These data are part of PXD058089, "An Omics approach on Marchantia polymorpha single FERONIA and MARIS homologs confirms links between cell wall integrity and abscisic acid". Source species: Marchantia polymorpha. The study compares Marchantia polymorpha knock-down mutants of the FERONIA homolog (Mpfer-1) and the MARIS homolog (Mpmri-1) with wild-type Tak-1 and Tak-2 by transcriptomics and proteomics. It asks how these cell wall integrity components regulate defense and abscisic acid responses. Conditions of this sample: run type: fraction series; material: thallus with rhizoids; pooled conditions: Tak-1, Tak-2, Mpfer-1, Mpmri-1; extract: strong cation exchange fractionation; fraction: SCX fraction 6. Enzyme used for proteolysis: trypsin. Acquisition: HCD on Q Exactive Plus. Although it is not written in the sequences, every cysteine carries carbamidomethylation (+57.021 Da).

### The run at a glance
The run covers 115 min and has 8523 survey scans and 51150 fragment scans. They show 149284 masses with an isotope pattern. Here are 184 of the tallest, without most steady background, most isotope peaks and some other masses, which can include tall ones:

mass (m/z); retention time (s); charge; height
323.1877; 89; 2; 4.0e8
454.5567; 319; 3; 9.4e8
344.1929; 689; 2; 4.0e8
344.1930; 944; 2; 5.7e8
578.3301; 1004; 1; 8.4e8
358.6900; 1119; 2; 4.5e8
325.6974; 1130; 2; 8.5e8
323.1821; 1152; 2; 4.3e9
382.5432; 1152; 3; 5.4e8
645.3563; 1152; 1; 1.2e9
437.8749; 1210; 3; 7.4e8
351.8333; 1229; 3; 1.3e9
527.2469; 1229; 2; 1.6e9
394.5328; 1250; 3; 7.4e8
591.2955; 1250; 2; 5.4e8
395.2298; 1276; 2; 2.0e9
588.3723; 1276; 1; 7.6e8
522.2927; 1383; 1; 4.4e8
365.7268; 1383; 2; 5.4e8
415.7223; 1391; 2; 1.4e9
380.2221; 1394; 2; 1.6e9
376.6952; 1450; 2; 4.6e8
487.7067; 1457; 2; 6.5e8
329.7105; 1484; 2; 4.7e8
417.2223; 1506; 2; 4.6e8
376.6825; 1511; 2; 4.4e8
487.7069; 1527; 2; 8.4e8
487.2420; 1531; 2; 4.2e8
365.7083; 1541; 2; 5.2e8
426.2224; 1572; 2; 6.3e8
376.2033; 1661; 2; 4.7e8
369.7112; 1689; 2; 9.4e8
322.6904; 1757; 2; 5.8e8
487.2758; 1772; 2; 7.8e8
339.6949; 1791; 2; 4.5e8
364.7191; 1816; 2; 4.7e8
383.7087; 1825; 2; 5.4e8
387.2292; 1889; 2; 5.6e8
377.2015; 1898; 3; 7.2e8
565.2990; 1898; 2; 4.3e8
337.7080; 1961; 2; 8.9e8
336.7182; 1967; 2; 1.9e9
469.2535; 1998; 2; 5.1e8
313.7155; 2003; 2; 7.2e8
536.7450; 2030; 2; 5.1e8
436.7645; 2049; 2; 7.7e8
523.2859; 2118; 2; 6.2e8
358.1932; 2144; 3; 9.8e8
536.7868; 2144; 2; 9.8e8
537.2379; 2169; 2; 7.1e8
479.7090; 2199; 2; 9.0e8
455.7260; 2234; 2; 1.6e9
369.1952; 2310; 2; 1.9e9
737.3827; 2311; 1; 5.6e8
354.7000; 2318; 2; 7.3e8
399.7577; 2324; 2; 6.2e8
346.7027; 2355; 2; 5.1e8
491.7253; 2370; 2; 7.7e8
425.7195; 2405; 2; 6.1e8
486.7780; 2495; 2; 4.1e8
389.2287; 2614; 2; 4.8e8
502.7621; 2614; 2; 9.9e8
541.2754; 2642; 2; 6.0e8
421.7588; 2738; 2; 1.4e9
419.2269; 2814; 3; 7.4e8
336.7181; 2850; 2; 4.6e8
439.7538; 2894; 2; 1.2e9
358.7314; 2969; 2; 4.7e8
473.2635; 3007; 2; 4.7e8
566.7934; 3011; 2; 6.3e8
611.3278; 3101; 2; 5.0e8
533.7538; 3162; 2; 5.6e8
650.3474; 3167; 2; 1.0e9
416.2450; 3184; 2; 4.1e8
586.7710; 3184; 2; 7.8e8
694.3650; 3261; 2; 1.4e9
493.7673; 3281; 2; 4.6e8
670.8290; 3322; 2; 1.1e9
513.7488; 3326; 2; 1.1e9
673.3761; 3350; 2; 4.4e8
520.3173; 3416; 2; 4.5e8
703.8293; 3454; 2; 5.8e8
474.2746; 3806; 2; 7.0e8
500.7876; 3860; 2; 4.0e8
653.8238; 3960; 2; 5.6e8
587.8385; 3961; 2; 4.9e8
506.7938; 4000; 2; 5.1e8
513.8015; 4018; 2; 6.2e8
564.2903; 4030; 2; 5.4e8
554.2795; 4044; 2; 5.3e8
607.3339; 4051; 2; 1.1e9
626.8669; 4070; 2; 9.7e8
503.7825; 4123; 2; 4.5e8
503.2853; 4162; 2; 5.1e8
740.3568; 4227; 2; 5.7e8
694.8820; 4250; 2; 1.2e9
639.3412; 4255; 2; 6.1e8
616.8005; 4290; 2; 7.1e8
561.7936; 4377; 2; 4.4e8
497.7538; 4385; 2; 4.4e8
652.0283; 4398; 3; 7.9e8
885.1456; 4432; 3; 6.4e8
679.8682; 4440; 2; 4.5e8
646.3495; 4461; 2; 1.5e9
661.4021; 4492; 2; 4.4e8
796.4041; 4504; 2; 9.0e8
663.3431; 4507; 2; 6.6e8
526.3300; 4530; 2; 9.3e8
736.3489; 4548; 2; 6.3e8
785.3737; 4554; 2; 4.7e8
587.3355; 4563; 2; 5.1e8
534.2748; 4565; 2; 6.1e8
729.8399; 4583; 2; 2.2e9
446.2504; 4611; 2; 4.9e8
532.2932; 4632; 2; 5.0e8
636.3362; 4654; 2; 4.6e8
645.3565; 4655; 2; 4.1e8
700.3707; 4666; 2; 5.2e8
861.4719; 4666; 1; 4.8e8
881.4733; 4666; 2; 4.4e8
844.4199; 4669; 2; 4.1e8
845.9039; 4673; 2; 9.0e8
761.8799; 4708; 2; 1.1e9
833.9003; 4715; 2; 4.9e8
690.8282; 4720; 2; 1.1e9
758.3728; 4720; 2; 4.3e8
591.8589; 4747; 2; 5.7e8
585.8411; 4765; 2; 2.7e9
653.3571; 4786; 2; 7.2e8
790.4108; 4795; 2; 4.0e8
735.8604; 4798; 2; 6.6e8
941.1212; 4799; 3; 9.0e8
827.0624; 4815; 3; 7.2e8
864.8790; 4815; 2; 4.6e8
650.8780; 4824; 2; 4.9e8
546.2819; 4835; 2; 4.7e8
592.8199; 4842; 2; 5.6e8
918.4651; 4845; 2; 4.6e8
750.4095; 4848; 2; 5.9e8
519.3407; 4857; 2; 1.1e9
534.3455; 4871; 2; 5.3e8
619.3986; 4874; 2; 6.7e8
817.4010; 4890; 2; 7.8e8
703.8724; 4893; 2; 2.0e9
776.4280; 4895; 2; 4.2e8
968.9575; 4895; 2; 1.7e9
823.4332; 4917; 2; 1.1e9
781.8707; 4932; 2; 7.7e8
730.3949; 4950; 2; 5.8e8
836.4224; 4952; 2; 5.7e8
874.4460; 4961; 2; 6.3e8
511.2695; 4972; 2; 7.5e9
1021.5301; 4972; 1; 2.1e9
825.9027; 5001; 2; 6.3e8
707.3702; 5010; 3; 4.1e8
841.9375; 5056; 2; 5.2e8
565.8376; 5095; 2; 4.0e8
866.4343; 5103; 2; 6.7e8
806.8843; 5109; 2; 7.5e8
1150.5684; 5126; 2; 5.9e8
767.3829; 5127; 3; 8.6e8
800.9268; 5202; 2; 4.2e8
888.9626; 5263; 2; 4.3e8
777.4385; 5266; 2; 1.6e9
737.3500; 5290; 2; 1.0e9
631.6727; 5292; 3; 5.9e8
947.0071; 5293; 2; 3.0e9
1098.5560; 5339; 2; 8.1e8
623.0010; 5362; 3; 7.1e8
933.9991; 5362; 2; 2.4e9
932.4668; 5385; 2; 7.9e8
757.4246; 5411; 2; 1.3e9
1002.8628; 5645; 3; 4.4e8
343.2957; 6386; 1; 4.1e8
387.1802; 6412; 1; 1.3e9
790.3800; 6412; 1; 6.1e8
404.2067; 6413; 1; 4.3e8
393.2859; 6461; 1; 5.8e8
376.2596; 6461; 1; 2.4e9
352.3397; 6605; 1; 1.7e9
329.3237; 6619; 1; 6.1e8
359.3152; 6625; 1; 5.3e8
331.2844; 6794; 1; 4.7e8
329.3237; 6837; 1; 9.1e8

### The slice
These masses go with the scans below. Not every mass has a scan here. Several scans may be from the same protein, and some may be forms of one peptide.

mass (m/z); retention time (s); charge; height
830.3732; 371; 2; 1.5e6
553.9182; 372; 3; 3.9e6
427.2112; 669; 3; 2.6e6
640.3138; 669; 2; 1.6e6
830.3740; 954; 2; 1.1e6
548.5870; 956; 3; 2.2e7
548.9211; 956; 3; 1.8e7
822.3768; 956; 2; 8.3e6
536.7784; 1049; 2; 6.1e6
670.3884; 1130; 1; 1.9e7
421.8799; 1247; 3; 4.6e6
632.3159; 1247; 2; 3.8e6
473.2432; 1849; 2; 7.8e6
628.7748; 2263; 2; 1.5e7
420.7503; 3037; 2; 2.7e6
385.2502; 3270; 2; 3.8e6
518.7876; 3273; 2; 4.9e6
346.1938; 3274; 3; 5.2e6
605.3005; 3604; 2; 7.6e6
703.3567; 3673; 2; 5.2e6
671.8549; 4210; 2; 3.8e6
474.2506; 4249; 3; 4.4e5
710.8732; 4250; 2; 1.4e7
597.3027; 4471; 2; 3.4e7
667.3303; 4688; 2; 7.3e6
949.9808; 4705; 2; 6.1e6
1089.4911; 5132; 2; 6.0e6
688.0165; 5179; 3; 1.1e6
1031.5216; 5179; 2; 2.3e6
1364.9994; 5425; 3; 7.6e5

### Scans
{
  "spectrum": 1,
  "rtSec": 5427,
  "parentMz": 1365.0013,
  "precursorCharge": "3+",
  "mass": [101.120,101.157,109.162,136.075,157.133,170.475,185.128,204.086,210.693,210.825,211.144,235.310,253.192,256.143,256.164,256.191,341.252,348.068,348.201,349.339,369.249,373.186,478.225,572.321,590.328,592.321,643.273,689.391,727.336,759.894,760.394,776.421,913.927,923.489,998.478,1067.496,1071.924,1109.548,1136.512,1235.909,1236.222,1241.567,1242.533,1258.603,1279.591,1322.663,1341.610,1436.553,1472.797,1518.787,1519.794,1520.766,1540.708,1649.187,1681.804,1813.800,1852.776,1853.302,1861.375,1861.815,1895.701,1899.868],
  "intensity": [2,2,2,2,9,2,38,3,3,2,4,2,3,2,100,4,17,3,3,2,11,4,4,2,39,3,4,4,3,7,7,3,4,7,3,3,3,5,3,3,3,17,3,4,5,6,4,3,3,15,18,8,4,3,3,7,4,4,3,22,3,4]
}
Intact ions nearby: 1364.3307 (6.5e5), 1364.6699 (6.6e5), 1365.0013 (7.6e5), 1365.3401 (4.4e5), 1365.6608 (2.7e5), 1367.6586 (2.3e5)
Fragment matches: y5 590.328 | y6 +V 689.391 | y7 +S 776.421 | y8 +F 923.489 | y10 +AD 1109.548 | y13 +GGV 1322.663 | y15 +PV 1518.787 | y15++ 759.894 | y35++ 1861.375 | b2 +IA 185.128 | b3 +A 256.164 | b4 +L 369.249 | b14 1341.610 | a2 157.133 | a4 341.252 | internal LP 211.144 | internal PFQ 373.186 | internal YKDA 478.225 | imm Y 136.075 | y15++ isotope 760.394 | y15 isotope 1519.794
Likeliest peptide: IAALPSGNATDSNEAYLDQYKDAYPVGGVADFSVPFQAK selected as M+3 (more likely than not, 70%); or IAALPSGNATDSNEAYLDQ[Deamidated]YKDAYPVGGVADFSVPFQAK selected as M+2 (less likely, 15%); or IAALPSGNATDSN[Deamidated]EAYLDQYKDAYPVGGVADFSVPFQAK selected as M+2 (less likely, 5%)
A deamidated peptide is hard to tell from a heavier isotope of the unmodified one.
From: glucan endo-1,3-beta-D-glucosidase (AXG93_4295s1550, A0A176WAW5)

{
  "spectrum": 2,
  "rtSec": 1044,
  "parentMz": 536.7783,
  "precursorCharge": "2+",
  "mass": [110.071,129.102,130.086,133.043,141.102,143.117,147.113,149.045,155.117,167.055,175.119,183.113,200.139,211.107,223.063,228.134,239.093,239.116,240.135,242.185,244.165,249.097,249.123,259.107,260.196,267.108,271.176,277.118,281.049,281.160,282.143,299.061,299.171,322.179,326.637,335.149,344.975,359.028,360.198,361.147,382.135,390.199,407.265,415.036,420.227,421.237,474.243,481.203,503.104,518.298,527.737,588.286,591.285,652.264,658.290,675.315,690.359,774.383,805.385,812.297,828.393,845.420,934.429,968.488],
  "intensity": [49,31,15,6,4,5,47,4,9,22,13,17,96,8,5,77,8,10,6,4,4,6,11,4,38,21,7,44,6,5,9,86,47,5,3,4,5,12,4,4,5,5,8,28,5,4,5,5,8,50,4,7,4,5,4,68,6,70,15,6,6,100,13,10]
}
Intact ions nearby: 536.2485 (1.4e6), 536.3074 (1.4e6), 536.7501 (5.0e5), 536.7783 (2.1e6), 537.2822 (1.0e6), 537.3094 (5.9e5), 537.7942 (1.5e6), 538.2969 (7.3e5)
Fragment matches: y1 +R 175.119 | y3 +GQ 360.198 | y4 +N 474.243 | y5 +N 588.286 | y6 +S 675.315 | y7 +V 774.383 | y8 +A 845.420 | b2 +NL 228.134 | b3 +A 299.171 | y6-NH3 658.290 | y8-NH3 828.393 | b2-NH3 211.107 | b3-H2O 281.160 | b3-NH3 282.143 | a2 200.139 | a3 271.176
Likeliest peptide: NLAVSNNGQR (almost certain, 99%)
From: glucan endo-1,3-beta-D-glucosidase (AXG93_4295s1550, A0A176WAW5)

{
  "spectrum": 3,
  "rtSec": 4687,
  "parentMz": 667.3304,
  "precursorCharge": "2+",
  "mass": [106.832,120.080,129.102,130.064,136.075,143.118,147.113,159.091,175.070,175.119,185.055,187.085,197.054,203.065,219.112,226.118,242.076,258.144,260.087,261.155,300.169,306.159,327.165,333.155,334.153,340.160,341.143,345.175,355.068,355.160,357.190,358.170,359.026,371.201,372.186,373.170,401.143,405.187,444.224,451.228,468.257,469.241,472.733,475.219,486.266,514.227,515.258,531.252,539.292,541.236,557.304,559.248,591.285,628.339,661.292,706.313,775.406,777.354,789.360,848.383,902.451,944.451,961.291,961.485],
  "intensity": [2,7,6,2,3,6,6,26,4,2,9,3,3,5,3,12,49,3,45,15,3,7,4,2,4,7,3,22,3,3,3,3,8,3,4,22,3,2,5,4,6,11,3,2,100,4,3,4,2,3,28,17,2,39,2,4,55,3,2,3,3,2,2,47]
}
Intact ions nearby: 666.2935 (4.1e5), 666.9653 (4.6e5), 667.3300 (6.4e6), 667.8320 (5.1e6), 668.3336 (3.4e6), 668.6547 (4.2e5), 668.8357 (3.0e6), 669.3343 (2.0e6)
Fragment matches: y1 +K 147.113 | y2 +N 261.155 | y4 +PQ 486.266 | y5 +A 557.304 | y6 +A 628.339 | y7 +F 775.406 | y8 +W 961.485 | b2 +DS 203.065 | b3 +G 260.087 | b4 +L 373.170 | b5 +W 559.248 | b6 +F 706.313 | b7 +A 777.354 | b8 +A 848.383 | y1-H2O 129.102 | y3-H2O 371.201 | y3-NH3 372.186 | y4-H2O 468.257 | y4-NH3 469.241 | y6-NH3++ 306.159 | y8-NH3 944.451 | y8-NH3++ 472.733 | b2-H2O 185.055 | b3-H2O 242.076 | b4-H2O 355.160 | b5-H2O 541.236 | a2 175.070 | a4 345.175 | a5 531.252 | internal FA 219.112 | internal PQ 226.118 | internal SGL 258.144 | internal LW 300.169 | internal WF 334.153 | internal PQN 340.160 | internal GLW 357.190 | internal WFA 405.187 | internal SGLW 444.224 | imm F 120.080 | imm W 159.091
Likeliest peptide: DSGLWFAAPQNK (almost certain, 99%)
From: glucan endo-1,3-beta-D-glucosidase (AXG93_4295s1550, A0A176WAW5)

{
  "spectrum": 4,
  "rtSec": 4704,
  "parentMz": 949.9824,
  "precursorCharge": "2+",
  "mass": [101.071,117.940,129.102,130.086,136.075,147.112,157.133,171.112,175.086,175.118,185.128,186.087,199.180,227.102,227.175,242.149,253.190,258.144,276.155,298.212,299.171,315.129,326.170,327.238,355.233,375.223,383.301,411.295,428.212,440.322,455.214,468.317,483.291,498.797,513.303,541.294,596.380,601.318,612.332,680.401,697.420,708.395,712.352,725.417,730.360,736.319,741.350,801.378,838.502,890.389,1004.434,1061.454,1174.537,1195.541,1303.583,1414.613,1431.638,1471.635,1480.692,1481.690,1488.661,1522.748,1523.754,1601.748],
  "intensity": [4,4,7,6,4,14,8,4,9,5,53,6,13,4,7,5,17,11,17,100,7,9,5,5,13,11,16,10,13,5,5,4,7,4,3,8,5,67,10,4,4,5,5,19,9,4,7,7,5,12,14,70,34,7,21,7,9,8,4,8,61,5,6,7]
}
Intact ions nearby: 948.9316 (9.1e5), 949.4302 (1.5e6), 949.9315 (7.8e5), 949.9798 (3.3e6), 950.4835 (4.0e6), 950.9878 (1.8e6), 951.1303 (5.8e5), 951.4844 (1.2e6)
Fragment matches: y1 +K 147.112 | y2 +E 276.155 | y3 +V 375.223 | y5 +PE 601.318 | y6 +E 730.360 | y7 +C 890.389 | y8 +N 1004.434 | y9 +G 1061.454 | y10 +I 1174.537 | y11 +E 1303.583 | y12 +Q 1431.638 | y13 +G 1488.661 | y14 +I 1601.748 | y14++ 801.378 | b2 +LA 185.128 | b3 +L 298.212 | b4 +I 411.295 | b5 +G 468.317 | b6 +Q 596.380 | b7 +E 725.417 | b8 +I 838.502 | y1-H2O 129.102 | y1-NH3 130.086 | y2-H2O 258.144 | y6-H2O 712.352 | y12-NH3 1414.613 | y13-NH3 1471.635 | y13-NH3++ 736.319 | b7-NH3 708.395 | a2 157.133 | a4 383.301 | a5 440.322 | a7 697.420 | internal IG 171.112 | internal GQ 186.087 | internal LI-CO 199.180 | internal EP 227.102 | internal LI 227.175 | internal IGQ 299.171 | internal GQE 315.129 | internal PEV 326.170 | internal ALIG 355.233 | internal IGQE 428.212 | internal EPEV 455.214 | imm Q 101.071
Likeliest peptide: LALIGQEIGNCEPEVEK (almost certain, 99%)
From: glucan endo-1,3-beta-D-glucosidase (AXG93_4295s1550, A0A176WAW5)

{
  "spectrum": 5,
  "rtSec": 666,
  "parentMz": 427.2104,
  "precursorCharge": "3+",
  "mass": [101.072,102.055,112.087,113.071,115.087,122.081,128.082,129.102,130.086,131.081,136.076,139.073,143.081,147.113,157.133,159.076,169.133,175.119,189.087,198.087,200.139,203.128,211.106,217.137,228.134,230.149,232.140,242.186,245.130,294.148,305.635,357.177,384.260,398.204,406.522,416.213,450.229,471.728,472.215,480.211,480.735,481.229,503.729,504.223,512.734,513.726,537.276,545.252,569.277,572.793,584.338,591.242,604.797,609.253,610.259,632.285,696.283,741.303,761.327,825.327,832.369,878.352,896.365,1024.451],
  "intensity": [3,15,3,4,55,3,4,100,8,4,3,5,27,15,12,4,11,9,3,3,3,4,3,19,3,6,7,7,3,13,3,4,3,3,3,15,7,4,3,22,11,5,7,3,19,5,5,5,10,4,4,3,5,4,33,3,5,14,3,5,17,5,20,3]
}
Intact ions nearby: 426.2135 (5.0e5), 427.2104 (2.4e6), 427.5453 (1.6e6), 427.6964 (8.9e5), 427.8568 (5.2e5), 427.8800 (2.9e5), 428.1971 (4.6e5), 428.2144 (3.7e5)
Fragment matches: y1 +K 147.113 | y2 +M[Oxidation] 294.148 | y4 +GE 480.211 | y5 +E 609.253 | y6 +S 696.283 | y7 +E 825.327 | y8 +A 896.365 | y9 +K 1024.451 | y9++ 512.734 | y10++ +I 569.277 | y11++ +A 604.797 | b2 +AA 143.081 | b4 +IK 384.260 | b6 +AE 584.338 | y1-H2O 129.102 | y1-NH3 130.086 | y2-CH4SO 230.149 | y4-CH4SO 416.213 | y5-CH4SO 545.252 | y5-H2O 591.242 | y6-CH4SO 632.285 | y7-CH4SO 761.327 | y8-CH4SO 832.369 | y8-H2O 878.352 | y9-CH4SO++ 480.735 | y9-H2O++ 503.729 | y9-NH3++ 504.223 | y10-CH4SO++ 537.276 | y11-CH4SO++ 572.793 | a2 115.087 | imm E 102.055
Likeliest peptide: AAIKAESEGEM[Oxidation]K (almost certain, 99%)
From: Glyceraldehyde-3-phosphate dehydrogenase (AXG93_2557s1040, A0A176WTL8)

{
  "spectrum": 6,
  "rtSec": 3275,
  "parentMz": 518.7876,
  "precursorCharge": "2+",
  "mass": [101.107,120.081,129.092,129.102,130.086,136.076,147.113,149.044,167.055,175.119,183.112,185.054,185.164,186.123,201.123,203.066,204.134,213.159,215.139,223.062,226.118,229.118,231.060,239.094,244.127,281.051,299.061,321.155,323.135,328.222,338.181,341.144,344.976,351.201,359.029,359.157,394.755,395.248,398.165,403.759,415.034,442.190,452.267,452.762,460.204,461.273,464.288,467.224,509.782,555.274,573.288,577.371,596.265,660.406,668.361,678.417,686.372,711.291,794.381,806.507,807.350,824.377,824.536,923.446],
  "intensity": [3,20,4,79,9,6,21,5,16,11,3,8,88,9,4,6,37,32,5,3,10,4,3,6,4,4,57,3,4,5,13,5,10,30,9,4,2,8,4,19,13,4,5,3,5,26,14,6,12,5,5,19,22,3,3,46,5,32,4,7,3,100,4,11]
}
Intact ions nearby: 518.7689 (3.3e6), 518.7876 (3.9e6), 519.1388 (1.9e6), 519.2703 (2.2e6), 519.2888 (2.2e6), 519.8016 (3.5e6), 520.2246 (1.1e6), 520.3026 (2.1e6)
Fragment matches: y1 +K 147.113 | y2 +G 204.134 | y3 +F 351.201 | y4 +L 464.288 | y5 +L 577.371 | y6 +T 678.417 | y7 +K 806.507 | y7++ 403.759 | y8++ +D 461.273 | b2 +DD 231.060 | b3 +K 359.157 | b4 +T 460.204 | b5 +L 573.288 | b6 +L 686.372 | y1-H2O 129.102 | y1-NH3 130.086 | y2-H2O 186.123 | y6-H2O 660.406 | y7-H2O++ 394.755 | y7-NH3++ 395.248 | y8-H2O++ 452.267 | y8-NH3++ 452.762 | b3-H2O 341.144 | b4-H2O 442.190 | b5-H2O 555.274 | b6-H2O 668.361 | a2 203.066 | p-H2O++ 509.782 | internal TLL 328.222 | imm K 101.107 | imm F 120.081
Likeliest peptide: DDKTLLFGK (almost certain, 99%)
From: Glyceraldehyde-3-phosphate dehydrogenase (AXG93_2557s1040, A0A176WTL8)
Likely interfering peptide: LVLDEEYR, 2+, precursor 518.77. Ions: y1 175.119 | b2 213.159 | y2 338.181 | y3 467.224 | y4 596.265 | y5 711.291 | y6 824.377 | y7 923.446

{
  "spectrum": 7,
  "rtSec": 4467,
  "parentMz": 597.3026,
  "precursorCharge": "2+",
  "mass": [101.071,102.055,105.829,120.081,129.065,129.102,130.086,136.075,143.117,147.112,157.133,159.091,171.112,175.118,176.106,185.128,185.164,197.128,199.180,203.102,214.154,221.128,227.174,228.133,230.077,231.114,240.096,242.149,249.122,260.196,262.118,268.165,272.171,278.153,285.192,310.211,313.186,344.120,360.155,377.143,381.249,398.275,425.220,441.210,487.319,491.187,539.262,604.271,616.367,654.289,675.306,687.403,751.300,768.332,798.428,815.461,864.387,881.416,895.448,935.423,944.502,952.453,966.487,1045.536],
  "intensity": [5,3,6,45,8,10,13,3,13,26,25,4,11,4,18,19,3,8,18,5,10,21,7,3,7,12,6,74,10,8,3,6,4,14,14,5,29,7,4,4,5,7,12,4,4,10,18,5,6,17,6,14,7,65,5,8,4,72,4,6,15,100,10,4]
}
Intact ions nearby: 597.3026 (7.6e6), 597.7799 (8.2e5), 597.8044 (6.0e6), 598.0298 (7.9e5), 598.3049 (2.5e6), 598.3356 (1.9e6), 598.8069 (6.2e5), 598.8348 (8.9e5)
Fragment matches: y1 +K 147.112 | y2 +M 278.153 | y3 +F 425.220 | y4 +N 539.262 | y5 +D 654.289 | y6 +N 768.332 | y7 +L 881.416 | y7++ 441.210 | y8 +A 952.453 | b2 +AG 129.065 | b3 +I 242.149 | b4 +A 313.186 | y1-H2O 129.102 | y1-NH3 130.086 | y6-NH3 751.300 | y7-NH3 864.387 | y8-NH3 935.423 | a2 101.071 | a3 214.154 | a4 285.192 | internal GI-CO 143.117 | internal IA-CO 157.133 | internal GI 171.112 | internal IA 185.128 | internal LN 228.133 | internal ND 230.077 | internal NF 262.118 | internal NDN 344.120 | internal DNF 377.143 | internal NDNF 491.187 | imm F 120.081
Likeliest peptide: AGIALNDNFMK (almost certain, 99%)
From: Glyceraldehyde-3-phosphate dehydrogenase (AXG93_2557s1040, A0A176WTL8)

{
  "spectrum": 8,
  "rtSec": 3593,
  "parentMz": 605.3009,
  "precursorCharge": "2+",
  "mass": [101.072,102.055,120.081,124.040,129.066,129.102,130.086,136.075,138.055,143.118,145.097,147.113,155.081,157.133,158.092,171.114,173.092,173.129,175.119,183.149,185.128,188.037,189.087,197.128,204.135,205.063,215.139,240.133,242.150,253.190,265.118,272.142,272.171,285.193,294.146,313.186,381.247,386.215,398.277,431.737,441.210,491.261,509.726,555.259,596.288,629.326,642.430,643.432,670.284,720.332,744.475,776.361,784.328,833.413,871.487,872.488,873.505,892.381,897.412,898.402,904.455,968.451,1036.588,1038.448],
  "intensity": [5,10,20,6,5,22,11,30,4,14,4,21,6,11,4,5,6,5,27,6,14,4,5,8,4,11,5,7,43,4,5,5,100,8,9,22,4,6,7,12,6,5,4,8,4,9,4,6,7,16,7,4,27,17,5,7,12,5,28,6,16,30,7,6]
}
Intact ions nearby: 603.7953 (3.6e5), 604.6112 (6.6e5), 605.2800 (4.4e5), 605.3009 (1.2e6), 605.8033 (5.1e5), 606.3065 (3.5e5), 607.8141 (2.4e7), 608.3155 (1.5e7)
Relative to scan 7, the neutral mass is about 16.00 Da heavier. Recurring here: scan 7's b2, b3, b4 and y1. Shifted by that mass: scan 7's y2 to 294.146, y4 to 555.259, y5 to 670.284, y6 to 784.328, y7 to 897.412.
Fragment matches: y1 +K 147.113 | y2 +M[Oxidation] 294.146 | y4 +NF 555.259 | y5 +D 670.284 | y6 +N 784.328 | y7 +L 897.412 | y8 +A 968.451 | b2 +AG 129.066 | b3 +I 242.150 | b4 +A 313.186 | y1-H2O 129.102 | y1-NH3 130.086 | y4-CH4SO 491.261 | y6-CH4SO 720.332 | y7-CH4SO 833.413 | y8-CH4SO 904.455 | a2 101.072 | a4 285.193 | p-H2O++ 596.288 | imm F 120.081
Likeliest peptide: AGIALNDNFM[Oxidation]K (almost certain, 99%)
From: Glyceraldehyde-3-phosphate dehydrogenase (AXG93_2557s1040, A0A176WTL8)

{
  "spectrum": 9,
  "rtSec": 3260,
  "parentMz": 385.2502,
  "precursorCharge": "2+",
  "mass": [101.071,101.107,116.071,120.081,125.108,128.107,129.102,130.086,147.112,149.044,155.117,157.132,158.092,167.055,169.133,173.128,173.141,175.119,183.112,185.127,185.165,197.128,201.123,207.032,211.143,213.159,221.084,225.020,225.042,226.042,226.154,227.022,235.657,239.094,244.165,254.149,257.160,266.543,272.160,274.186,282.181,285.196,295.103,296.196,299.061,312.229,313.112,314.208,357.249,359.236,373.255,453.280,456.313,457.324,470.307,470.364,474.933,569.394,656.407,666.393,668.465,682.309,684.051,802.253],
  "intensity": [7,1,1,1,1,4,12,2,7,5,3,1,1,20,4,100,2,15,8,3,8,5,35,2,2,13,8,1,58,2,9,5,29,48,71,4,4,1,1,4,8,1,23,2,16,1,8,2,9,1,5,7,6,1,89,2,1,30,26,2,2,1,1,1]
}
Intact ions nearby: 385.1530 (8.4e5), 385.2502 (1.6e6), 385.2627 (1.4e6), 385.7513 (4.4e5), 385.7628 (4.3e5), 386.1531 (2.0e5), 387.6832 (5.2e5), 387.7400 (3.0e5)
Fragment matches: y1 +R 175.119 | y2 +V 274.186 | y3 +V 373.255 | y4 +P 470.307 | y4++ 235.657 | y6 +SV 656.407 | b2 +LS 201.123 | y1-NH3 158.092 | y2-NH3 257.160 | y4-NH3 453.280 | b2-H2O 183.112 | b3-H2O 282.181 | a2 173.128 | internal VP-CO 169.133 | internal VP 197.128 | internal VPV 296.196
Likeliest peptide: LSVPVVR (highly likely, 95%)
From: glucan endo-1,3-beta-D-glucosidase (AXG93_4295s1550, A0A176WAW5)

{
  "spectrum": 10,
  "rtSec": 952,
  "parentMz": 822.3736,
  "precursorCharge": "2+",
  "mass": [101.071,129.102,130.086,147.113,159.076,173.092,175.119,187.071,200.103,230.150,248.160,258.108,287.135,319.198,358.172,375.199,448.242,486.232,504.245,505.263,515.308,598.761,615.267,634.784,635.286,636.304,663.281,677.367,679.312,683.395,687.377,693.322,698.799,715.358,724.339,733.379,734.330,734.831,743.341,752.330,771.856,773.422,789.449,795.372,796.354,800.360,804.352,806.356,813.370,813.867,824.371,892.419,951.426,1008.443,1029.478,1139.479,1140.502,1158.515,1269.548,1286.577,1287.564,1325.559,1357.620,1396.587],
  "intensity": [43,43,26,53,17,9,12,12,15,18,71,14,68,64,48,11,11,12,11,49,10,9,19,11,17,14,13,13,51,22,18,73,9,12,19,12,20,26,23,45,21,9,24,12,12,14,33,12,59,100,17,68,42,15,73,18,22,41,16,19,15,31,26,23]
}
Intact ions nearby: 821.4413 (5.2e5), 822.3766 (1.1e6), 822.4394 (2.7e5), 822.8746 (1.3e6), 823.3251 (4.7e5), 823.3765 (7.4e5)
Fragment matches: y1 +K 147.113 | y2 +T 248.160 | y3 +A 319.198 | y4 +E 448.242 | y5 +G 505.263 | y6 +M 636.304 | y7 +G 693.322 | y9 +AQ 892.419 | y10 +H 1029.478 | y11 +E 1158.515 | y12 +Q 1286.577 | y13 +A 1357.620 | y13++ 679.312 | y14++ +Q 743.341 | y15++ +G 771.856 | b2 +TG 159.076 | b3 +Q 287.135 | b4 +A 358.172 | b5 +Q 486.232 | b6 +E 615.267 | b7 +H 752.330 | b9 +AQ 951.426 | b10 +G 1008.443 | b11 +M 1139.479 | b12++ +G 598.761 | b13 +E 1325.559 | b13++ 663.281 | b14 +A 1396.587 | b14++ 698.799 | y1-H2O 129.102 | y1-NH3 130.086 | y2-H2O 230.150 | y8-NH3 804.352 | y11-H2O 1140.502 | y12-NH3 1269.548 | y12-H2O++ 634.784 | y12-NH3++ 635.286 | y14-NH3++ 734.831 | b7-H2O 734.330 | a7 724.339 | p-H2O++ 813.370 | p-NH3++ 813.867 | internal AT 173.092 | internal GE 187.071 | internal QA 200.103 | internal QE 258.108 | imm Q 101.071
Likeliest peptide: TGQAQEHAQGMGEATK (almost certain, 99%)
From: Uncharacterized protein (AXG93_4242s1130, A0A176VWW7)

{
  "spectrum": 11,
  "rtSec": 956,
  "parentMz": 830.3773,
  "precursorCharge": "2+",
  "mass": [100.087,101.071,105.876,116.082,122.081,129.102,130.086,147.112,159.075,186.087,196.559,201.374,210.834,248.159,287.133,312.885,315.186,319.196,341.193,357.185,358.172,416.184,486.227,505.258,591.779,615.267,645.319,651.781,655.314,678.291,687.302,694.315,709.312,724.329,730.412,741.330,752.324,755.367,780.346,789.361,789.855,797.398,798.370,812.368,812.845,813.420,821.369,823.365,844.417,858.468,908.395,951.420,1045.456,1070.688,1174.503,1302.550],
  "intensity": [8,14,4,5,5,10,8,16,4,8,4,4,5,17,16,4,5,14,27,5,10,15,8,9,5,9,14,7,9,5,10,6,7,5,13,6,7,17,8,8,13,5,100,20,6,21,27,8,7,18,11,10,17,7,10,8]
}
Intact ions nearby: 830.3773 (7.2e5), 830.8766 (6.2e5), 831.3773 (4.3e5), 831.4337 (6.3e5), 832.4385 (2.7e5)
Compared with scan 10, the neutral mass is about 16.01 Da heavier. Recurring here: that scan's b5, b6, b7, b9, y1, y2, y3 and y5. Shifted by that mass, divided by the ion's charge: that scan's y11 to 1174.503, y13++ to 687.302.
Fragment matches: y1 +K 147.112 | y2 +T 248.159 | y3 +A 319.196 | y5 +GE 505.258 | y7 +GM[Oxidation] 709.312 | y9 +AQ 908.395 | y10 +H 1045.456 | y11 +E 1174.503 | y12 +Q 1302.550 | y12++ 651.781 | y13++ +A 687.302 | b2 +TG 159.075 | b3 +Q 287.133 | b4 +A 358.172 | b5 +Q 486.227 | b6 +E 615.267 | b7 +H 752.324 | b8 +A 823.365 | b9 +Q 951.420 | y1-H2O 129.102 | y1-NH3 130.086 | y7-CH4SO 645.319 | y13-H2O++ 678.291 | a7 724.329 | p-CH4SO++ 798.370 | p-H2O++ 821.369 | imm Q 101.071
Likeliest peptide: TGQAQEHAQGM[Oxidation]GEATK (almost certain, 99%)
From: Uncharacterized protein (AXG93_4242s1130, A0A176VWW7)

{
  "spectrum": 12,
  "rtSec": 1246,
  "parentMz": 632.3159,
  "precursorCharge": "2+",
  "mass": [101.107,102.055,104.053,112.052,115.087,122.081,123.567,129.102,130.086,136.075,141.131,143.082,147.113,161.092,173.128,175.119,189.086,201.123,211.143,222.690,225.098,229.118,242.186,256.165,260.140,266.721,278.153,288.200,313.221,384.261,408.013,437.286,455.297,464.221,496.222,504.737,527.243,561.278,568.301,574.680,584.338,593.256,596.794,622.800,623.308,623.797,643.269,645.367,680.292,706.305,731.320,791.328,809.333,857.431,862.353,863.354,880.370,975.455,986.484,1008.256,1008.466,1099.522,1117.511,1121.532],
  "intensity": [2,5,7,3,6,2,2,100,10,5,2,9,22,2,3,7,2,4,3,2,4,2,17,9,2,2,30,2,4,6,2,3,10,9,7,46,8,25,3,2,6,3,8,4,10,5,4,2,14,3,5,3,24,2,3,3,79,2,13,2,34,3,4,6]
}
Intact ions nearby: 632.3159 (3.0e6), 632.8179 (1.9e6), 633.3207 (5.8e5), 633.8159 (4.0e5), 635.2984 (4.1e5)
Against scan 5, this peptide measures about 15.99 Da lighter. Recurring here: that scan's b2, b4, b6 and y1. Shifted by that mass: scan 5's y2 to 278.153, y4 to 464.221, y5 to 593.256, y6 to 680.292, y7 to 809.333.
Fragment matches: y1 +K 147.113 | y2 +M 278.153 | y4 +GE 464.221 | y5 +E 593.256 | y6 +S 680.292 | y7 +E 809.333 | y8 +A 880.370 | y9 +K 1008.466 | y9++ 504.737 | y10++ +I 561.278 | y11++ +A 596.794 | b2 +AA 143.082 | b3 +I 256.165 | b4 +K 384.261 | b5 +A 455.297 | b6 +E 584.338 | b9 +SEG 857.431 | b10 +E 986.484 | b11 +M 1117.511 | y1-H2O 129.102 | y1-NH3 130.086 | y2-H2O 260.140 | y7-H2O 791.328 | y8-H2O 862.353 | y8-NH3 863.354 | y9-NH3++ 496.222 | b5-H2O 437.286 | a2 115.087 | p-H2O++ 623.308 | p-NH3++ 623.797 | internal IK 242.186 | internal AIK 313.221 | imm K 101.107 | imm E 102.055 | imm M 104.053
Likeliest peptide: AAIKAESEGEMK (almost certain, 99%)
From: Glyceraldehyde-3-phosphate dehydrogenase (AXG93_2557s1040, A0A176WTL8)

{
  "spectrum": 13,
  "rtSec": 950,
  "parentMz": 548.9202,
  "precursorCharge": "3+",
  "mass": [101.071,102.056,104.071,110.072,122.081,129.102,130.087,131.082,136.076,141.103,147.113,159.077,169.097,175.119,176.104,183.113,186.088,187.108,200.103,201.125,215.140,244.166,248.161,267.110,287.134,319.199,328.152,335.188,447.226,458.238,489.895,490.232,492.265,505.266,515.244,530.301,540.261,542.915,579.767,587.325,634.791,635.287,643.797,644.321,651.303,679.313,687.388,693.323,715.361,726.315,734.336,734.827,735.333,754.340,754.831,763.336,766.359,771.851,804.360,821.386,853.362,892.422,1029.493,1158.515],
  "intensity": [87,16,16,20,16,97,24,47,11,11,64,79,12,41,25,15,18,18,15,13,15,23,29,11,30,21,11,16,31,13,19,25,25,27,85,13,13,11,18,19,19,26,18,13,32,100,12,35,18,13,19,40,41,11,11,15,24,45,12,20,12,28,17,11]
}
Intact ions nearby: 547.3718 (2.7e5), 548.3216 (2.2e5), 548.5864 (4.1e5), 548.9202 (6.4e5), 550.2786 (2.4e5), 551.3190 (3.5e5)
Fragment matches: y1 +K 147.113 | y2 +T 248.161 | y3 +A 319.199 | y5 +GE 505.266 | y7 +GM 693.323 | y8 +Q 821.386 | y9 +A 892.422 | y10 +H 1029.493 | y10++ 515.244 | y11 +E 1158.515 | y11++ 579.767 | y12++ +Q 643.797 | y13++ +A 679.313 | y15++ +GQ 771.851 | b2 +TG 159.077 | b3 +Q 287.134 | y1-H2O 129.102 | y1-NH3 130.087 | y8-NH3 804.360 | y12-H2O++ 634.791 | y12-NH3++ 635.287 | y14-NH3++ 734.827 | y15-NH3++ 763.336 | b7-H2O 734.336 | a2 131.082 | p-NH3+++ 542.915 | internal GQ 186.088 | internal QA 200.103 | internal EH 267.110 | imm Q 101.071 | imm E 102.056 | imm H 110.072 | y14-NH3++ isotope 735.333
Likeliest peptide: TGQAQEHAQGMGEATK selected as M+1 (almost certain, 99%)
From: Uncharacterized protein (AXG93_4242s1130, A0A176VWW7)

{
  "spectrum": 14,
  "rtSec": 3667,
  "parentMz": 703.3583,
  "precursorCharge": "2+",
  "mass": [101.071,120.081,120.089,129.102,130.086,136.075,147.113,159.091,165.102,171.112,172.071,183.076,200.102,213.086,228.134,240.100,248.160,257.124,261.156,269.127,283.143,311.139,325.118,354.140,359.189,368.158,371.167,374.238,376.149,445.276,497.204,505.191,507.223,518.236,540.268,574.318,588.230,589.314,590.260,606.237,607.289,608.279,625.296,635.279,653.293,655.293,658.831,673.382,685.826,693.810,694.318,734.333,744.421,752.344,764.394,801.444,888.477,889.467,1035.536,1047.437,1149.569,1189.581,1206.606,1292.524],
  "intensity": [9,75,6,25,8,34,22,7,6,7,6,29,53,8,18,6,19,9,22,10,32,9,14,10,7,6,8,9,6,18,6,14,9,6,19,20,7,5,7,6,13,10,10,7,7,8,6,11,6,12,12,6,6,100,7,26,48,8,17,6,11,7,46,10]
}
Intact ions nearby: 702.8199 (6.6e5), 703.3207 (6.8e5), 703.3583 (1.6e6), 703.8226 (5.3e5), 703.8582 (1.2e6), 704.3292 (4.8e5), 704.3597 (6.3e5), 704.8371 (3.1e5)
Fragment matches: y1 +K 147.113 | y2 +N 261.156 | y3 +L 374.238 | y4 +A 445.276 | y5 +E 574.318 | y6 +V 673.382 | y7 +A 744.421 | y8 +G 801.444 | y9 +S 888.477 | y10 +F 1035.536 | y12 +GN 1206.606 | b2 +AQ 200.102 | b3 +G 257.124 | b4 +N 371.167 | b5 +F 518.236 | y1-H2O 129.102 | y1-NH3 130.086 | y12-NH3 1189.581 | y13-H2O++ 658.831 | b2-NH3 183.076 | b3-NH3 240.100 | b4-NH3 354.140 | internal AV 171.112 | internal GN 172.071 | internal LN 228.134 | imm Q 101.071 | imm F 120.081
Likeliest peptide: AQGNFSGAVEALNK (almost certain, 99%)
From: ER membrane protein complex subunit 2 (AXG93_3218s1240, A0A176WIM9)

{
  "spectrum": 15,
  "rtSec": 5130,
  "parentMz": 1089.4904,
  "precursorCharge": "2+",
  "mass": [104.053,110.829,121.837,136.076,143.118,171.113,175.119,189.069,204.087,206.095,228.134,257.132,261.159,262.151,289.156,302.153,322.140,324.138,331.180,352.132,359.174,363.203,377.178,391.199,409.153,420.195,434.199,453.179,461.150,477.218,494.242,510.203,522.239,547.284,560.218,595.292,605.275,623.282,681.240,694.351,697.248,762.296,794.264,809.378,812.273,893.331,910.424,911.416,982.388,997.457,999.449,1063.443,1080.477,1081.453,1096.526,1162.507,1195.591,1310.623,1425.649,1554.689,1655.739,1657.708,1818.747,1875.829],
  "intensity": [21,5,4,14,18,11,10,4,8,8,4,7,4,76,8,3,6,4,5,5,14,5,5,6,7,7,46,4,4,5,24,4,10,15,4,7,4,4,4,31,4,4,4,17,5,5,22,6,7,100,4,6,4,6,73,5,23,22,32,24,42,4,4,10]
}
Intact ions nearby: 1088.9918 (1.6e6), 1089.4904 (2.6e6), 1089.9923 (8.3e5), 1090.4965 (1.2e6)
Fragment matches: y1 +R 175.119 | y2 +S 262.151 | y3 +D 377.178 | y4 +G 434.199 | y5 +I 547.284 | y6 +F 694.351 | y7 +D 809.378 | y8 +T 910.424 | y9 +S 997.457 | y10 +V 1096.526 | y11 +V 1195.591 | y12 +D 1310.623 | y13 +D 1425.649 | y14 +E 1554.689 | y15 +T 1655.739 | y17 +GY 1875.829 | b2 +GI 171.113 | b3 +M 302.153 | b4 +G 359.174 | b5 +Y 522.239 | b6 +T 623.282 | b9 +EDD 982.388 | b10 +V 1081.453 | b6-H2O 605.275 | b10-H2O 1063.443 | b11-H2O 1162.507 | a2 143.118 | a4 331.180 | a5 494.242 | a6 595.292 | p-NH3++ 1080.477 | internal MG 189.069 | internal FI 261.159 | internal GYT 322.140 | internal MGY 352.132 | internal MGYT 453.179 | internal TEDD 461.150 | imm M 104.053 | imm Y 136.076
Likeliest peptide: GIMGYTEDDVVSTDFIGDSR selected as M+1 (almost certain, 99%)
From: Glyceraldehyde-3-phosphate dehydrogenase (AXG93_2557s1040, A0A176WTL8)

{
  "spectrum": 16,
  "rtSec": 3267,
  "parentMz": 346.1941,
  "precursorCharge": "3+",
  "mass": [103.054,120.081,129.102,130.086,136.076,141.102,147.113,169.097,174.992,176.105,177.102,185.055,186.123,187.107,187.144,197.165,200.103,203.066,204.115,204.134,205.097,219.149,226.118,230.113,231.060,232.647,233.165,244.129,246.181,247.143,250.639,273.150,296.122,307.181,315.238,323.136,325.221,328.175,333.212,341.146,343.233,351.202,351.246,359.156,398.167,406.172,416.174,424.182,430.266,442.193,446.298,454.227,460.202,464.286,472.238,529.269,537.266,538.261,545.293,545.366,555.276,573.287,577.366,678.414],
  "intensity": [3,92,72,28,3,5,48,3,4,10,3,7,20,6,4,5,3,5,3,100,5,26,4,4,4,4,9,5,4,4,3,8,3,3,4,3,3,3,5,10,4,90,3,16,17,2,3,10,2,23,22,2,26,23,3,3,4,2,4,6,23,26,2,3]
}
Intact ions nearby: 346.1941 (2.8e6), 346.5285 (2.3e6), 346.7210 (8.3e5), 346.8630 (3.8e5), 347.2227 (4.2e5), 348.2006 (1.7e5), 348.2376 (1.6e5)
Same neutral mass as scan 6, in a different charge state and at about the same time. Recurring here: that scan's b4, b5, y1, y2, y3, y4, y5 and y6.
Fragment matches: y1 +K 147.113 | y2 +G 204.134 | y3 +F 351.202 | y3++ 176.105 | y4 +L 464.286 | y4++ 232.647 | y5 +L 577.366 | y6 +T 678.414 | b2 +DD 231.060 | b3 +K 359.156 | b4 +T 460.202 | b5 +L 573.287 | y1-H2O 129.102 | y1-NH3 130.086 | y2-H2O 186.123 | y2-NH3 187.107 | b3-H2O 341.146 | b4-H2O 442.193 | b5-H2O 555.276 | a2 203.066 | a5 545.293 | internal FG-CO 177.102 | internal FG 205.097 | internal DK 244.129 | internal KTL-H2O 325.221 | internal KTL 343.233 | imm F 120.081
Likeliest peptide: DDKTLLFGK (almost certain, 99%)
From: Glyceraldehyde-3-phosphate dehydrogenase (AXG93_2557s1040, A0A176WTL8)

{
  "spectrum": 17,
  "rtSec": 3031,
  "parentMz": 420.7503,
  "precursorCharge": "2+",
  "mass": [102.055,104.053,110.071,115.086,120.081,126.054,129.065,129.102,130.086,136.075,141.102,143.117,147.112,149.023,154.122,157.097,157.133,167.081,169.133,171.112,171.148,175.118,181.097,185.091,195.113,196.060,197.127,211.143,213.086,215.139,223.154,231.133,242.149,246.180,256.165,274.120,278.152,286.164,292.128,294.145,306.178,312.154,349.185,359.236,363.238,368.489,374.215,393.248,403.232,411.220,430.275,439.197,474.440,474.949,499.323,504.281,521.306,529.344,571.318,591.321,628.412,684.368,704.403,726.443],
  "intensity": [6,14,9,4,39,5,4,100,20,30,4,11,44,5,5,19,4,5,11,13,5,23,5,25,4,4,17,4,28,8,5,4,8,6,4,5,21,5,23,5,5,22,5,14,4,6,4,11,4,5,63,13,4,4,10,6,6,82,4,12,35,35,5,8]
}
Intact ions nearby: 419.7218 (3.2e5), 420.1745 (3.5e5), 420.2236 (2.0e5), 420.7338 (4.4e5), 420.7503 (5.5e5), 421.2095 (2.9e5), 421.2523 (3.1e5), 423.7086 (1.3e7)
Fragment matches: y1 +R 175.118 | y3 +AL 359.236 | y4 +A 430.275 | y5 +V 529.344 | y6 +V 628.412 | y7++ +P 363.238 | b2 +DP 213.086 | b3 +V 312.154 | b4 +V 411.220 | b3-H2O 294.145 | a2 185.091 | internal VAA 242.149 | internal AAL 256.165
Likeliest peptide: DPVVAALR (almost certain, 99%)
From: glucan endo-1,3-beta-D-glucosidase (AXG93_4295s1550, A0A176WAW5)

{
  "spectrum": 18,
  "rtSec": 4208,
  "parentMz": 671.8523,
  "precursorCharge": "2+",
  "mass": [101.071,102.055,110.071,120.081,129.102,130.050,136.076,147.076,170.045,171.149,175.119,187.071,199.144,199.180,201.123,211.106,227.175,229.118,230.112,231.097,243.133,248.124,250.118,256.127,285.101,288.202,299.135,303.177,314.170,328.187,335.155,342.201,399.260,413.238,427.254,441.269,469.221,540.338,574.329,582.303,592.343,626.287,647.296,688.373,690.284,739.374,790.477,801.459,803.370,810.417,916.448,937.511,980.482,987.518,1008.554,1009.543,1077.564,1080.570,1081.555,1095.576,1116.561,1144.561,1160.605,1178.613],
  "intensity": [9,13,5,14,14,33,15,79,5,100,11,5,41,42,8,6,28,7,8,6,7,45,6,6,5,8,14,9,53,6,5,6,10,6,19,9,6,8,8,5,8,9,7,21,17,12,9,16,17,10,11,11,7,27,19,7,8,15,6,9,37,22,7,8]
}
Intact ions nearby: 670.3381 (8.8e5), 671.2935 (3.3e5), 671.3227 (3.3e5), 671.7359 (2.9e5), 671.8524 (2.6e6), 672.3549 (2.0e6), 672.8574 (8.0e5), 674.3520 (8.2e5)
Fragment matches: y1 +Q 147.076 | y2 +T 248.124 | y3 +S 335.155 | y6 +HM[Oxidation]A 690.284 | y7 +L 803.370 | y8 +I 916.448 | y10 +DL 1144.561 | b2 +VV 199.144 | b3 +D 314.170 | b4 +L 427.254 | b5 +I 540.338 | b7 +LH 790.477 | b8 +M[Oxidation] 937.511 | b9 +A 1008.554 | b10 +S 1095.576 | y1-NH3 130.050 | y2-H2O 230.112 | y2-NH3 231.097 | y6-CH4SO 626.287 | y7-CH4SO 739.374 | y10-CH4SO 1080.570 | b10-H2O 1077.564 | b11-H2O 1178.613 | a2 171.149 | a4 399.260 | internal DL-CO 201.123 | internal DL 229.118 | internal HM[Oxidation] 285.101 | internal VDL 328.187 | internal DLI 342.201 | internal VDLI 441.269 | internal LHM[Oxidation]A 469.221 | imm Q 101.071 | imm H 110.071
Likeliest peptide: VVDLILHM[Oxidation]ASTQ (almost certain, 99%)
From: Glyceraldehyde-3-phosphate dehydrogenase (AXG93_2557s1040, A0A176WTL8)
Likely interfering peptide: ILEGELNSLQAR, 2+, precursor 671.87. Ions: y1 175.119 | b2 227.175 | b4 413.238 | y5 574.329 | y6 688.373 | y7 801.459 | y9 987.518 | y10 1116.561

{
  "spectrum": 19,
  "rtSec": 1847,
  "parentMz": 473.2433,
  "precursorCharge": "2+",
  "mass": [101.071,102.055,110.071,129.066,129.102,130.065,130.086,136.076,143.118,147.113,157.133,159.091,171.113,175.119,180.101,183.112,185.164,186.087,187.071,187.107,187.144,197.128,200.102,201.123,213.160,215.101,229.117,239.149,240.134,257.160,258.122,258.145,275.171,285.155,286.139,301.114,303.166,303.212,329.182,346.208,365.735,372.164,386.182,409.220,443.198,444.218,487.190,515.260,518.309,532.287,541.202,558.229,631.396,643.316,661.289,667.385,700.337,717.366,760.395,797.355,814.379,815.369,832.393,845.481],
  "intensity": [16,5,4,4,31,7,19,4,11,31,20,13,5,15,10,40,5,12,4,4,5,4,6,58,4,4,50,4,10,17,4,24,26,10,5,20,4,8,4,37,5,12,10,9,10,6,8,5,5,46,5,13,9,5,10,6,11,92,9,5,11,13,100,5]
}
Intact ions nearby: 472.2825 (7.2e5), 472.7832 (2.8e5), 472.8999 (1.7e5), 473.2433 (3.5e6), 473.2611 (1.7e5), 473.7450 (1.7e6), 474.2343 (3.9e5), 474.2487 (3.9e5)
Fragment matches: y1 +K 147.113 | y2 +Q 275.171 | y3 +A 346.208 | y4 +W 532.287 | y6 +GQ 717.366 | y7 +D 832.393 | b2 +LD 229.117 | b3 +G 286.139 | y1-H2O 129.102 | y1-NH3 130.086 | y2-H2O 257.160 | y3-NH3 329.182 | y4-NH3 515.260 | y5-NH3 643.316 | y6-NH3 700.337 | y7-H2O 814.379 | y7-NH3 815.369 | a2 201.123 | a3 258.145 | internal GQ 186.087 | internal AQ 200.102 | internal WA 258.122 | internal DGQ 301.114 | internal GQW 372.164 | internal QWA 386.182 | internal DGQW 487.190 | imm Q 101.071 | imm W 159.091
Likeliest peptide: LDGQWAQK (almost certain, 99%)
From: glucan endo-1,3-beta-D-glucosidase (AXG93_4295s1550, A0A176WAW5)

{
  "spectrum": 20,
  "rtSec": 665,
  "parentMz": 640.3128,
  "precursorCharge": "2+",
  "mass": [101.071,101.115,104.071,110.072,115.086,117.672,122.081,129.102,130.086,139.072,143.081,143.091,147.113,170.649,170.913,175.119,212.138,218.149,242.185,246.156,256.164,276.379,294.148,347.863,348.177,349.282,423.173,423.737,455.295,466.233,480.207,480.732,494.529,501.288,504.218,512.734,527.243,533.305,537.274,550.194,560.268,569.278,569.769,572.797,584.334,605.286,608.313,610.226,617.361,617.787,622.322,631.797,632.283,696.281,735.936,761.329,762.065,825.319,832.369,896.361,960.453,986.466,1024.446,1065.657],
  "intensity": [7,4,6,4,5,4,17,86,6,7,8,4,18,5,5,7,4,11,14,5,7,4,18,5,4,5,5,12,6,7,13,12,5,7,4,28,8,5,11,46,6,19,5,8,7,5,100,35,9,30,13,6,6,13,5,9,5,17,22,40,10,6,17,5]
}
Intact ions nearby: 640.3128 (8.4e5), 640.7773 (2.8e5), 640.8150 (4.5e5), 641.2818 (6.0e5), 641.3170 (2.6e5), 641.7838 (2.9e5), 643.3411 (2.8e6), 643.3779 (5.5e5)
Same neutral mass as scan 5, in a different charge state and at about the same time. The peaks in common include that scan's y2, y4, y6, y7, y8, y9, y9++ and y10++.
Fragment matches: y1 +K 147.113 | y2 +M[Oxidation] 294.148 | y4 +GE 480.207 | y6 +SE 696.281 | y7 +E 825.319 | y8 +A 896.361 | y9 +K 1024.446 | y9++ 512.734 | y10++ +I 569.278 | b2 +AA 143.081 | b3 +I 256.164 | b5 +KA 455.295 | b6 +E 584.334 | b10 986.466 | y1-H2O 129.102 | y1-NH3 130.086 | y6-CH4SO 632.283 | y7-CH4SO 761.329 | y8-CH4SO 832.369 | y9-CH4SO 960.453 | y9-CH4SO++ 480.732 | y9-NH3++ 504.218 | y10-CH4SO++ 537.274 | y10-H2O++ 560.268 | a2 115.086 | p-CH4SO++ 608.313 | p-NH3++ 631.797
Likeliest peptide: AAIKAESEGEM[Oxidation]K (almost certain, 99%)
From: Glyceraldehyde-3-phosphate dehydrogenase (AXG93_2557s1040, A0A176WTL8)

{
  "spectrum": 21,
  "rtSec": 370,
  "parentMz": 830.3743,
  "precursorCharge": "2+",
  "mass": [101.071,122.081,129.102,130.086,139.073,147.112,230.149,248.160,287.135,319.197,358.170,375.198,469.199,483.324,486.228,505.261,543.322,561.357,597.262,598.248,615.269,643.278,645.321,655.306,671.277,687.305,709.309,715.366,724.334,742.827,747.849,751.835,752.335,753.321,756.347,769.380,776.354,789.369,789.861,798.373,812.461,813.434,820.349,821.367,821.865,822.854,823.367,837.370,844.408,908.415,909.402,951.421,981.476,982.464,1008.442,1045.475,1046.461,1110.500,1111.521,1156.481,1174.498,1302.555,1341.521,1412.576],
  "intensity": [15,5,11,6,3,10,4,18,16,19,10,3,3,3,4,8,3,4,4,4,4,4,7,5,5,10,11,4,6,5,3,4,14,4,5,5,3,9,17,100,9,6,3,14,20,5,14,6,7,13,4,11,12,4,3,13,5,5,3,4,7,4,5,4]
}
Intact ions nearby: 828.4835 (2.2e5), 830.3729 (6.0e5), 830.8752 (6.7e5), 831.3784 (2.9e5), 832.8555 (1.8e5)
Same precursor as scan 11, but 10 min earlier. The peaks in common include scan 11's y3, y5, y7, y9, y10, y11, y12 and y13++.
Fragment matches: y1 +K 147.112 | y2 +T 248.160 | y3 +A 319.197 | y5 +GE 505.261 | y7 +GM[Oxidation] 709.309 | y8 +Q 837.370 | y9 +A 908.415 | y10 +H 1045.475 | y11 +E 1174.498 | y12 +Q 1302.555 | y13++ +A 687.305 | b3 +TGQ 287.135 | b4 +A 358.170 | b5 +Q 486.228 | b6 +E 615.269 | b7 +H 752.335 | b8 +A 823.367 | b9 +Q 951.421 | b10 +G 1008.442 | b13 +M[Oxidation]GE 1341.521 | b13++ 671.277 | b14 +A 1412.576 | y1-H2O 129.102 | y1-NH3 130.086 | y2-H2O 230.149 | y7-CH4SO 645.321 | y8-NH3 820.349 | y9-CH4SO 844.408 | y10-CH4SO 981.476 | y11-H2O 1156.481 | y12-NH3++ 643.278 | y13-CH4SO++ 655.306 | y14-NH3++ 742.827 | b5-NH3 469.199 | b6-H2O 597.262 | b6-NH3 598.248 | a7 724.334 | p-CH4SO++ 798.373 | p-H2O++ 821.367 | p-NH3++ 821.865 | imm Q 101.071
Likeliest peptide: TGQAQEHAQGM[Oxidation]GEATK (almost certain, 99%)
From: Uncharacterized protein (AXG93_4242s1130, A0A176VWW7)

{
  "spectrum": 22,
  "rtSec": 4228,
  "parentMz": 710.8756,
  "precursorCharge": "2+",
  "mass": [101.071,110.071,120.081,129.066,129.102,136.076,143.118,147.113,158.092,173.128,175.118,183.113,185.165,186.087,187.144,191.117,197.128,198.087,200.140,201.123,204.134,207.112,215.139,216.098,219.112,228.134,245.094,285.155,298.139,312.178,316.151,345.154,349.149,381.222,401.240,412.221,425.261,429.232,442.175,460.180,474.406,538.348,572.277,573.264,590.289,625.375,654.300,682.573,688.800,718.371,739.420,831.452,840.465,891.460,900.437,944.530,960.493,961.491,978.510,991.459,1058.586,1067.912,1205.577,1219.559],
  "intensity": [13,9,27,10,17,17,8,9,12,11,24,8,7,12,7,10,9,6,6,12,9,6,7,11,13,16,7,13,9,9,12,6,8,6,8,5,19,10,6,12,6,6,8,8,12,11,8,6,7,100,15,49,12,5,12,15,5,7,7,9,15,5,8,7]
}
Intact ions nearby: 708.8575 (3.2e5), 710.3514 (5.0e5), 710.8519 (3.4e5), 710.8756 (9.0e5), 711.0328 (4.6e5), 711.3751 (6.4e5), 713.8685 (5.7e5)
Fragment matches: y1 +K 147.113 | y8 718.371 | y9 +I 831.452 | y10 +I 944.530 | y11 +N 1058.586 | b2 +GA 129.066 | b3 +S 216.098 | b6 +FNI 590.289 | y1-H2O 129.102 | y2-H2O 200.140 | y2-NH3 201.123 | b3-H2O 198.087 | b4-H2O 345.154 | b5-NH3 460.180 | b6-H2O 572.277 | b6-NH3 573.264 | a2 101.071 | internal NI 228.134 | internal SFN 349.149 | imm F 120.081
Likeliest peptide: GASFNIIPSSTGAAK (almost certain, 99%)
From: Glyceraldehyde-3-phosphate dehydrogenase (AXG93_2557s1040, A0A176WTL8)

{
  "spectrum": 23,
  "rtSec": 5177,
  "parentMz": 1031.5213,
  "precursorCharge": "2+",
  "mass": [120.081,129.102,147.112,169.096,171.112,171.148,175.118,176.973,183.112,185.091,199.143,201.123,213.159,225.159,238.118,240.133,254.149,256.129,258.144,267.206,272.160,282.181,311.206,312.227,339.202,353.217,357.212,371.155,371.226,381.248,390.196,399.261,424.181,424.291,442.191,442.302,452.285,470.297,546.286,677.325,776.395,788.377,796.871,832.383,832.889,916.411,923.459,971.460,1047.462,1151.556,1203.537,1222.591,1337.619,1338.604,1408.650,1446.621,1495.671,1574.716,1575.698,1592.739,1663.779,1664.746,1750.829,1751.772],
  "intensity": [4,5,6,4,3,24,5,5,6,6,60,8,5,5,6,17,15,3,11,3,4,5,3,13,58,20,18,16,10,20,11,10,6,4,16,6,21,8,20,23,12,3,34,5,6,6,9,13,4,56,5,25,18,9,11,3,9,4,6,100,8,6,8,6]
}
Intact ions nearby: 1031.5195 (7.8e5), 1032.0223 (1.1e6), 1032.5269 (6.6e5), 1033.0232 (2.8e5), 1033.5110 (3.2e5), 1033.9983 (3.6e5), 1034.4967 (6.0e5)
Fragment matches: y1 +K 147.112 | y3 +NE 390.196 | y5 +GV 546.286 | y6 +M 677.325 | y7 +V 776.395 | y8 +F 923.459 | y10 +PM 1151.556 | y11 +A 1222.591 | y12 +D 1337.619 | y13 +A 1408.650 | y14 +S 1495.671 | y15 +P 1592.739 | y15++ 796.871 | y16 +A 1663.779 | y16++ 832.383 | y17 +S 1750.829 | b2 +VV 199.143 | b3 +I 312.227 | b4 +S 399.261 | b5 +A 470.297 | y1-H2O 129.102 | y2-H2O 258.144 | y15-H2O 1574.716 | y15-NH3 1575.698 | b4-H2O 381.248 | b5-H2O 452.285 | a2 171.148 | a5 442.302 | internal AP 169.096 | internal IS-H2O 183.112 | internal PS 185.091 | internal IS 201.123 | internal VI 213.159 | internal SAP-H2O 238.118 | internal ISA-H2O 254.149 | internal SAP 256.129 | internal ISA 272.160 | internal PSAD 371.155 | internal VISA 371.226 | internal PSADA 442.191 | imm F 120.081 | y16++ isotope 832.889
Likeliest peptide: VVISAPSADAPMFVMGVNEK (almost certain, 99%)
From: Glyceraldehyde-3-phosphate dehydrogenase (AXG93_2557s1040, A0A176WTL8)

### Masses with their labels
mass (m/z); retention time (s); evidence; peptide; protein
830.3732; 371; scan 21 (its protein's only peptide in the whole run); TGQAQEHAQGM[Oxidation]GEATK; Uncharacterized protein (A0A176VWW7) (rests on one peptide)
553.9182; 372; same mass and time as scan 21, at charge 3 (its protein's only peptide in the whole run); TGQAQEHAQGM[Oxidation]GEATK; Uncharacterized protein (A0A176VWW7) (rests on one peptide)
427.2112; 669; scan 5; AAIKAESEGEM[Oxidation]K; Glyceraldehyde-3-phosphate dehydrogenase (A0A176WTL8)
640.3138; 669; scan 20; AAIKAESEGEM[Oxidation]K; Glyceraldehyde-3-phosphate dehydrogenase (A0A176WTL8)
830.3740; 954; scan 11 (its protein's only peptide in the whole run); TGQAQEHAQGM[Oxidation]GEATK; Uncharacterized protein (A0A176VWW7) (rests on one peptide)
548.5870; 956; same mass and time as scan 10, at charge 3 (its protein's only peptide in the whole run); TGQAQEHAQGMGEATK; Uncharacterized protein (A0A176VWW7) (rests on one peptide)
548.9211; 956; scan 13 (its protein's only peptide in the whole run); TGQAQEHAQGMGEATK selected as M+1; Uncharacterized protein (A0A176VWW7) (rests on one peptide)
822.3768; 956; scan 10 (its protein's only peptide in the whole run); TGQAQEHAQGMGEATK; Uncharacterized protein (A0A176VWW7) (rests on one peptide)
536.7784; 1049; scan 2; NLAVSNNGQR; glucan endo-1,3-beta-D-glucosidase (A0A176WAW5)
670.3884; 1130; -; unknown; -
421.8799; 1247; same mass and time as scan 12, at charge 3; AAIKAESEGEMK; Glyceraldehyde-3-phosphate dehydrogenase (A0A176WTL8)
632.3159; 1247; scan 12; AAIKAESEGEMK; Glyceraldehyde-3-phosphate dehydrogenase (A0A176WTL8)
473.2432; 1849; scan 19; LDGQWAQK; glucan endo-1,3-beta-D-glucosidase (A0A176WAW5)
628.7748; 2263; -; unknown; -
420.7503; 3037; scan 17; DPVVAALR; glucan endo-1,3-beta-D-glucosidase (A0A176WAW5)
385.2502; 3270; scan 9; LSVPVVR; glucan endo-1,3-beta-D-glucosidase (A0A176WAW5)
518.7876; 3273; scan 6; DDKTLLFGK; Glyceraldehyde-3-phosphate dehydrogenase (A0A176WTL8)
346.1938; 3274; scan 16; DDKTLLFGK; Glyceraldehyde-3-phosphate dehydrogenase (A0A176WTL8)
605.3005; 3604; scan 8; AGIALNDNFM[Oxidation]K; Glyceraldehyde-3-phosphate dehydrogenase (A0A176WTL8)
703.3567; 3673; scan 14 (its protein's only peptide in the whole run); AQGNFSGAVEALNK; ER membrane protein complex subunit 2 (A0A176WIM9) (rests on one peptide)
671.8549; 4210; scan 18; VVDLILHM[Oxidation]ASTQ; Glyceraldehyde-3-phosphate dehydrogenase (A0A176WTL8)
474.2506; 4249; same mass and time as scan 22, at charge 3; GASFNIIPSSTGAAK; Glyceraldehyde-3-phosphate dehydrogenase (A0A176WTL8)
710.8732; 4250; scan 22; GASFNIIPSSTGAAK; Glyceraldehyde-3-phosphate dehydrogenase (A0A176WTL8)
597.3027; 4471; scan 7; AGIALNDNFMK; Glyceraldehyde-3-phosphate dehydrogenase (A0A176WTL8)
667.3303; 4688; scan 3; DSGLWFAAPQNK; glucan endo-1,3-beta-D-glucosidase (A0A176WAW5)
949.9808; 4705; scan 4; LALIGQEIGNCEPEVEK; glucan endo-1,3-beta-D-glucosidase (A0A176WAW5)
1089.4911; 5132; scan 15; GIMGYTEDDVVSTDFIGDSR selected as M+1; Glyceraldehyde-3-phosphate dehydrogenase (A0A176WTL8)
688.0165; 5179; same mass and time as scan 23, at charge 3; VVISAPSADAPMFVMGVNEK; Glyceraldehyde-3-phosphate dehydrogenase (A0A176WTL8)
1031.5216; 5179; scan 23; VVISAPSADAPMFVMGVNEK; Glyceraldehyde-3-phosphate dehydrogenase (A0A176WTL8)
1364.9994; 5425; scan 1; IAALPSGNATDSNEAYLDQYKDAYPVGGVADFSVPFQAK selected as M+3 (uncertain); glucan endo-1,3-beta-D-glucosidase (A0A176WAW5)

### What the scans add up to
- Scans 1, 2, 3, 4, 9, 17 and 19: 7 peptides of glucan endo-1,3-beta-D-glucosidase (AXG93_4295s1550, A0A176WAW5). These scans cover residues 249-255, 312-321, 328-366, 441-448, 475-491, 560-567 and 689-700 of its 788 residues.
- Scans 5, 6, 7, 8, 12, 15, 16, 18, 20, 22 and 23: 7 peptides of Glyceraldehyde-3-phosphate dehydrogenase (AXG93_2557s1040, A0A176WTL8). These scans cover residues 76-84, 132-151, 214-228, 273-304, 312-322 and 337-348 of its 348 residues.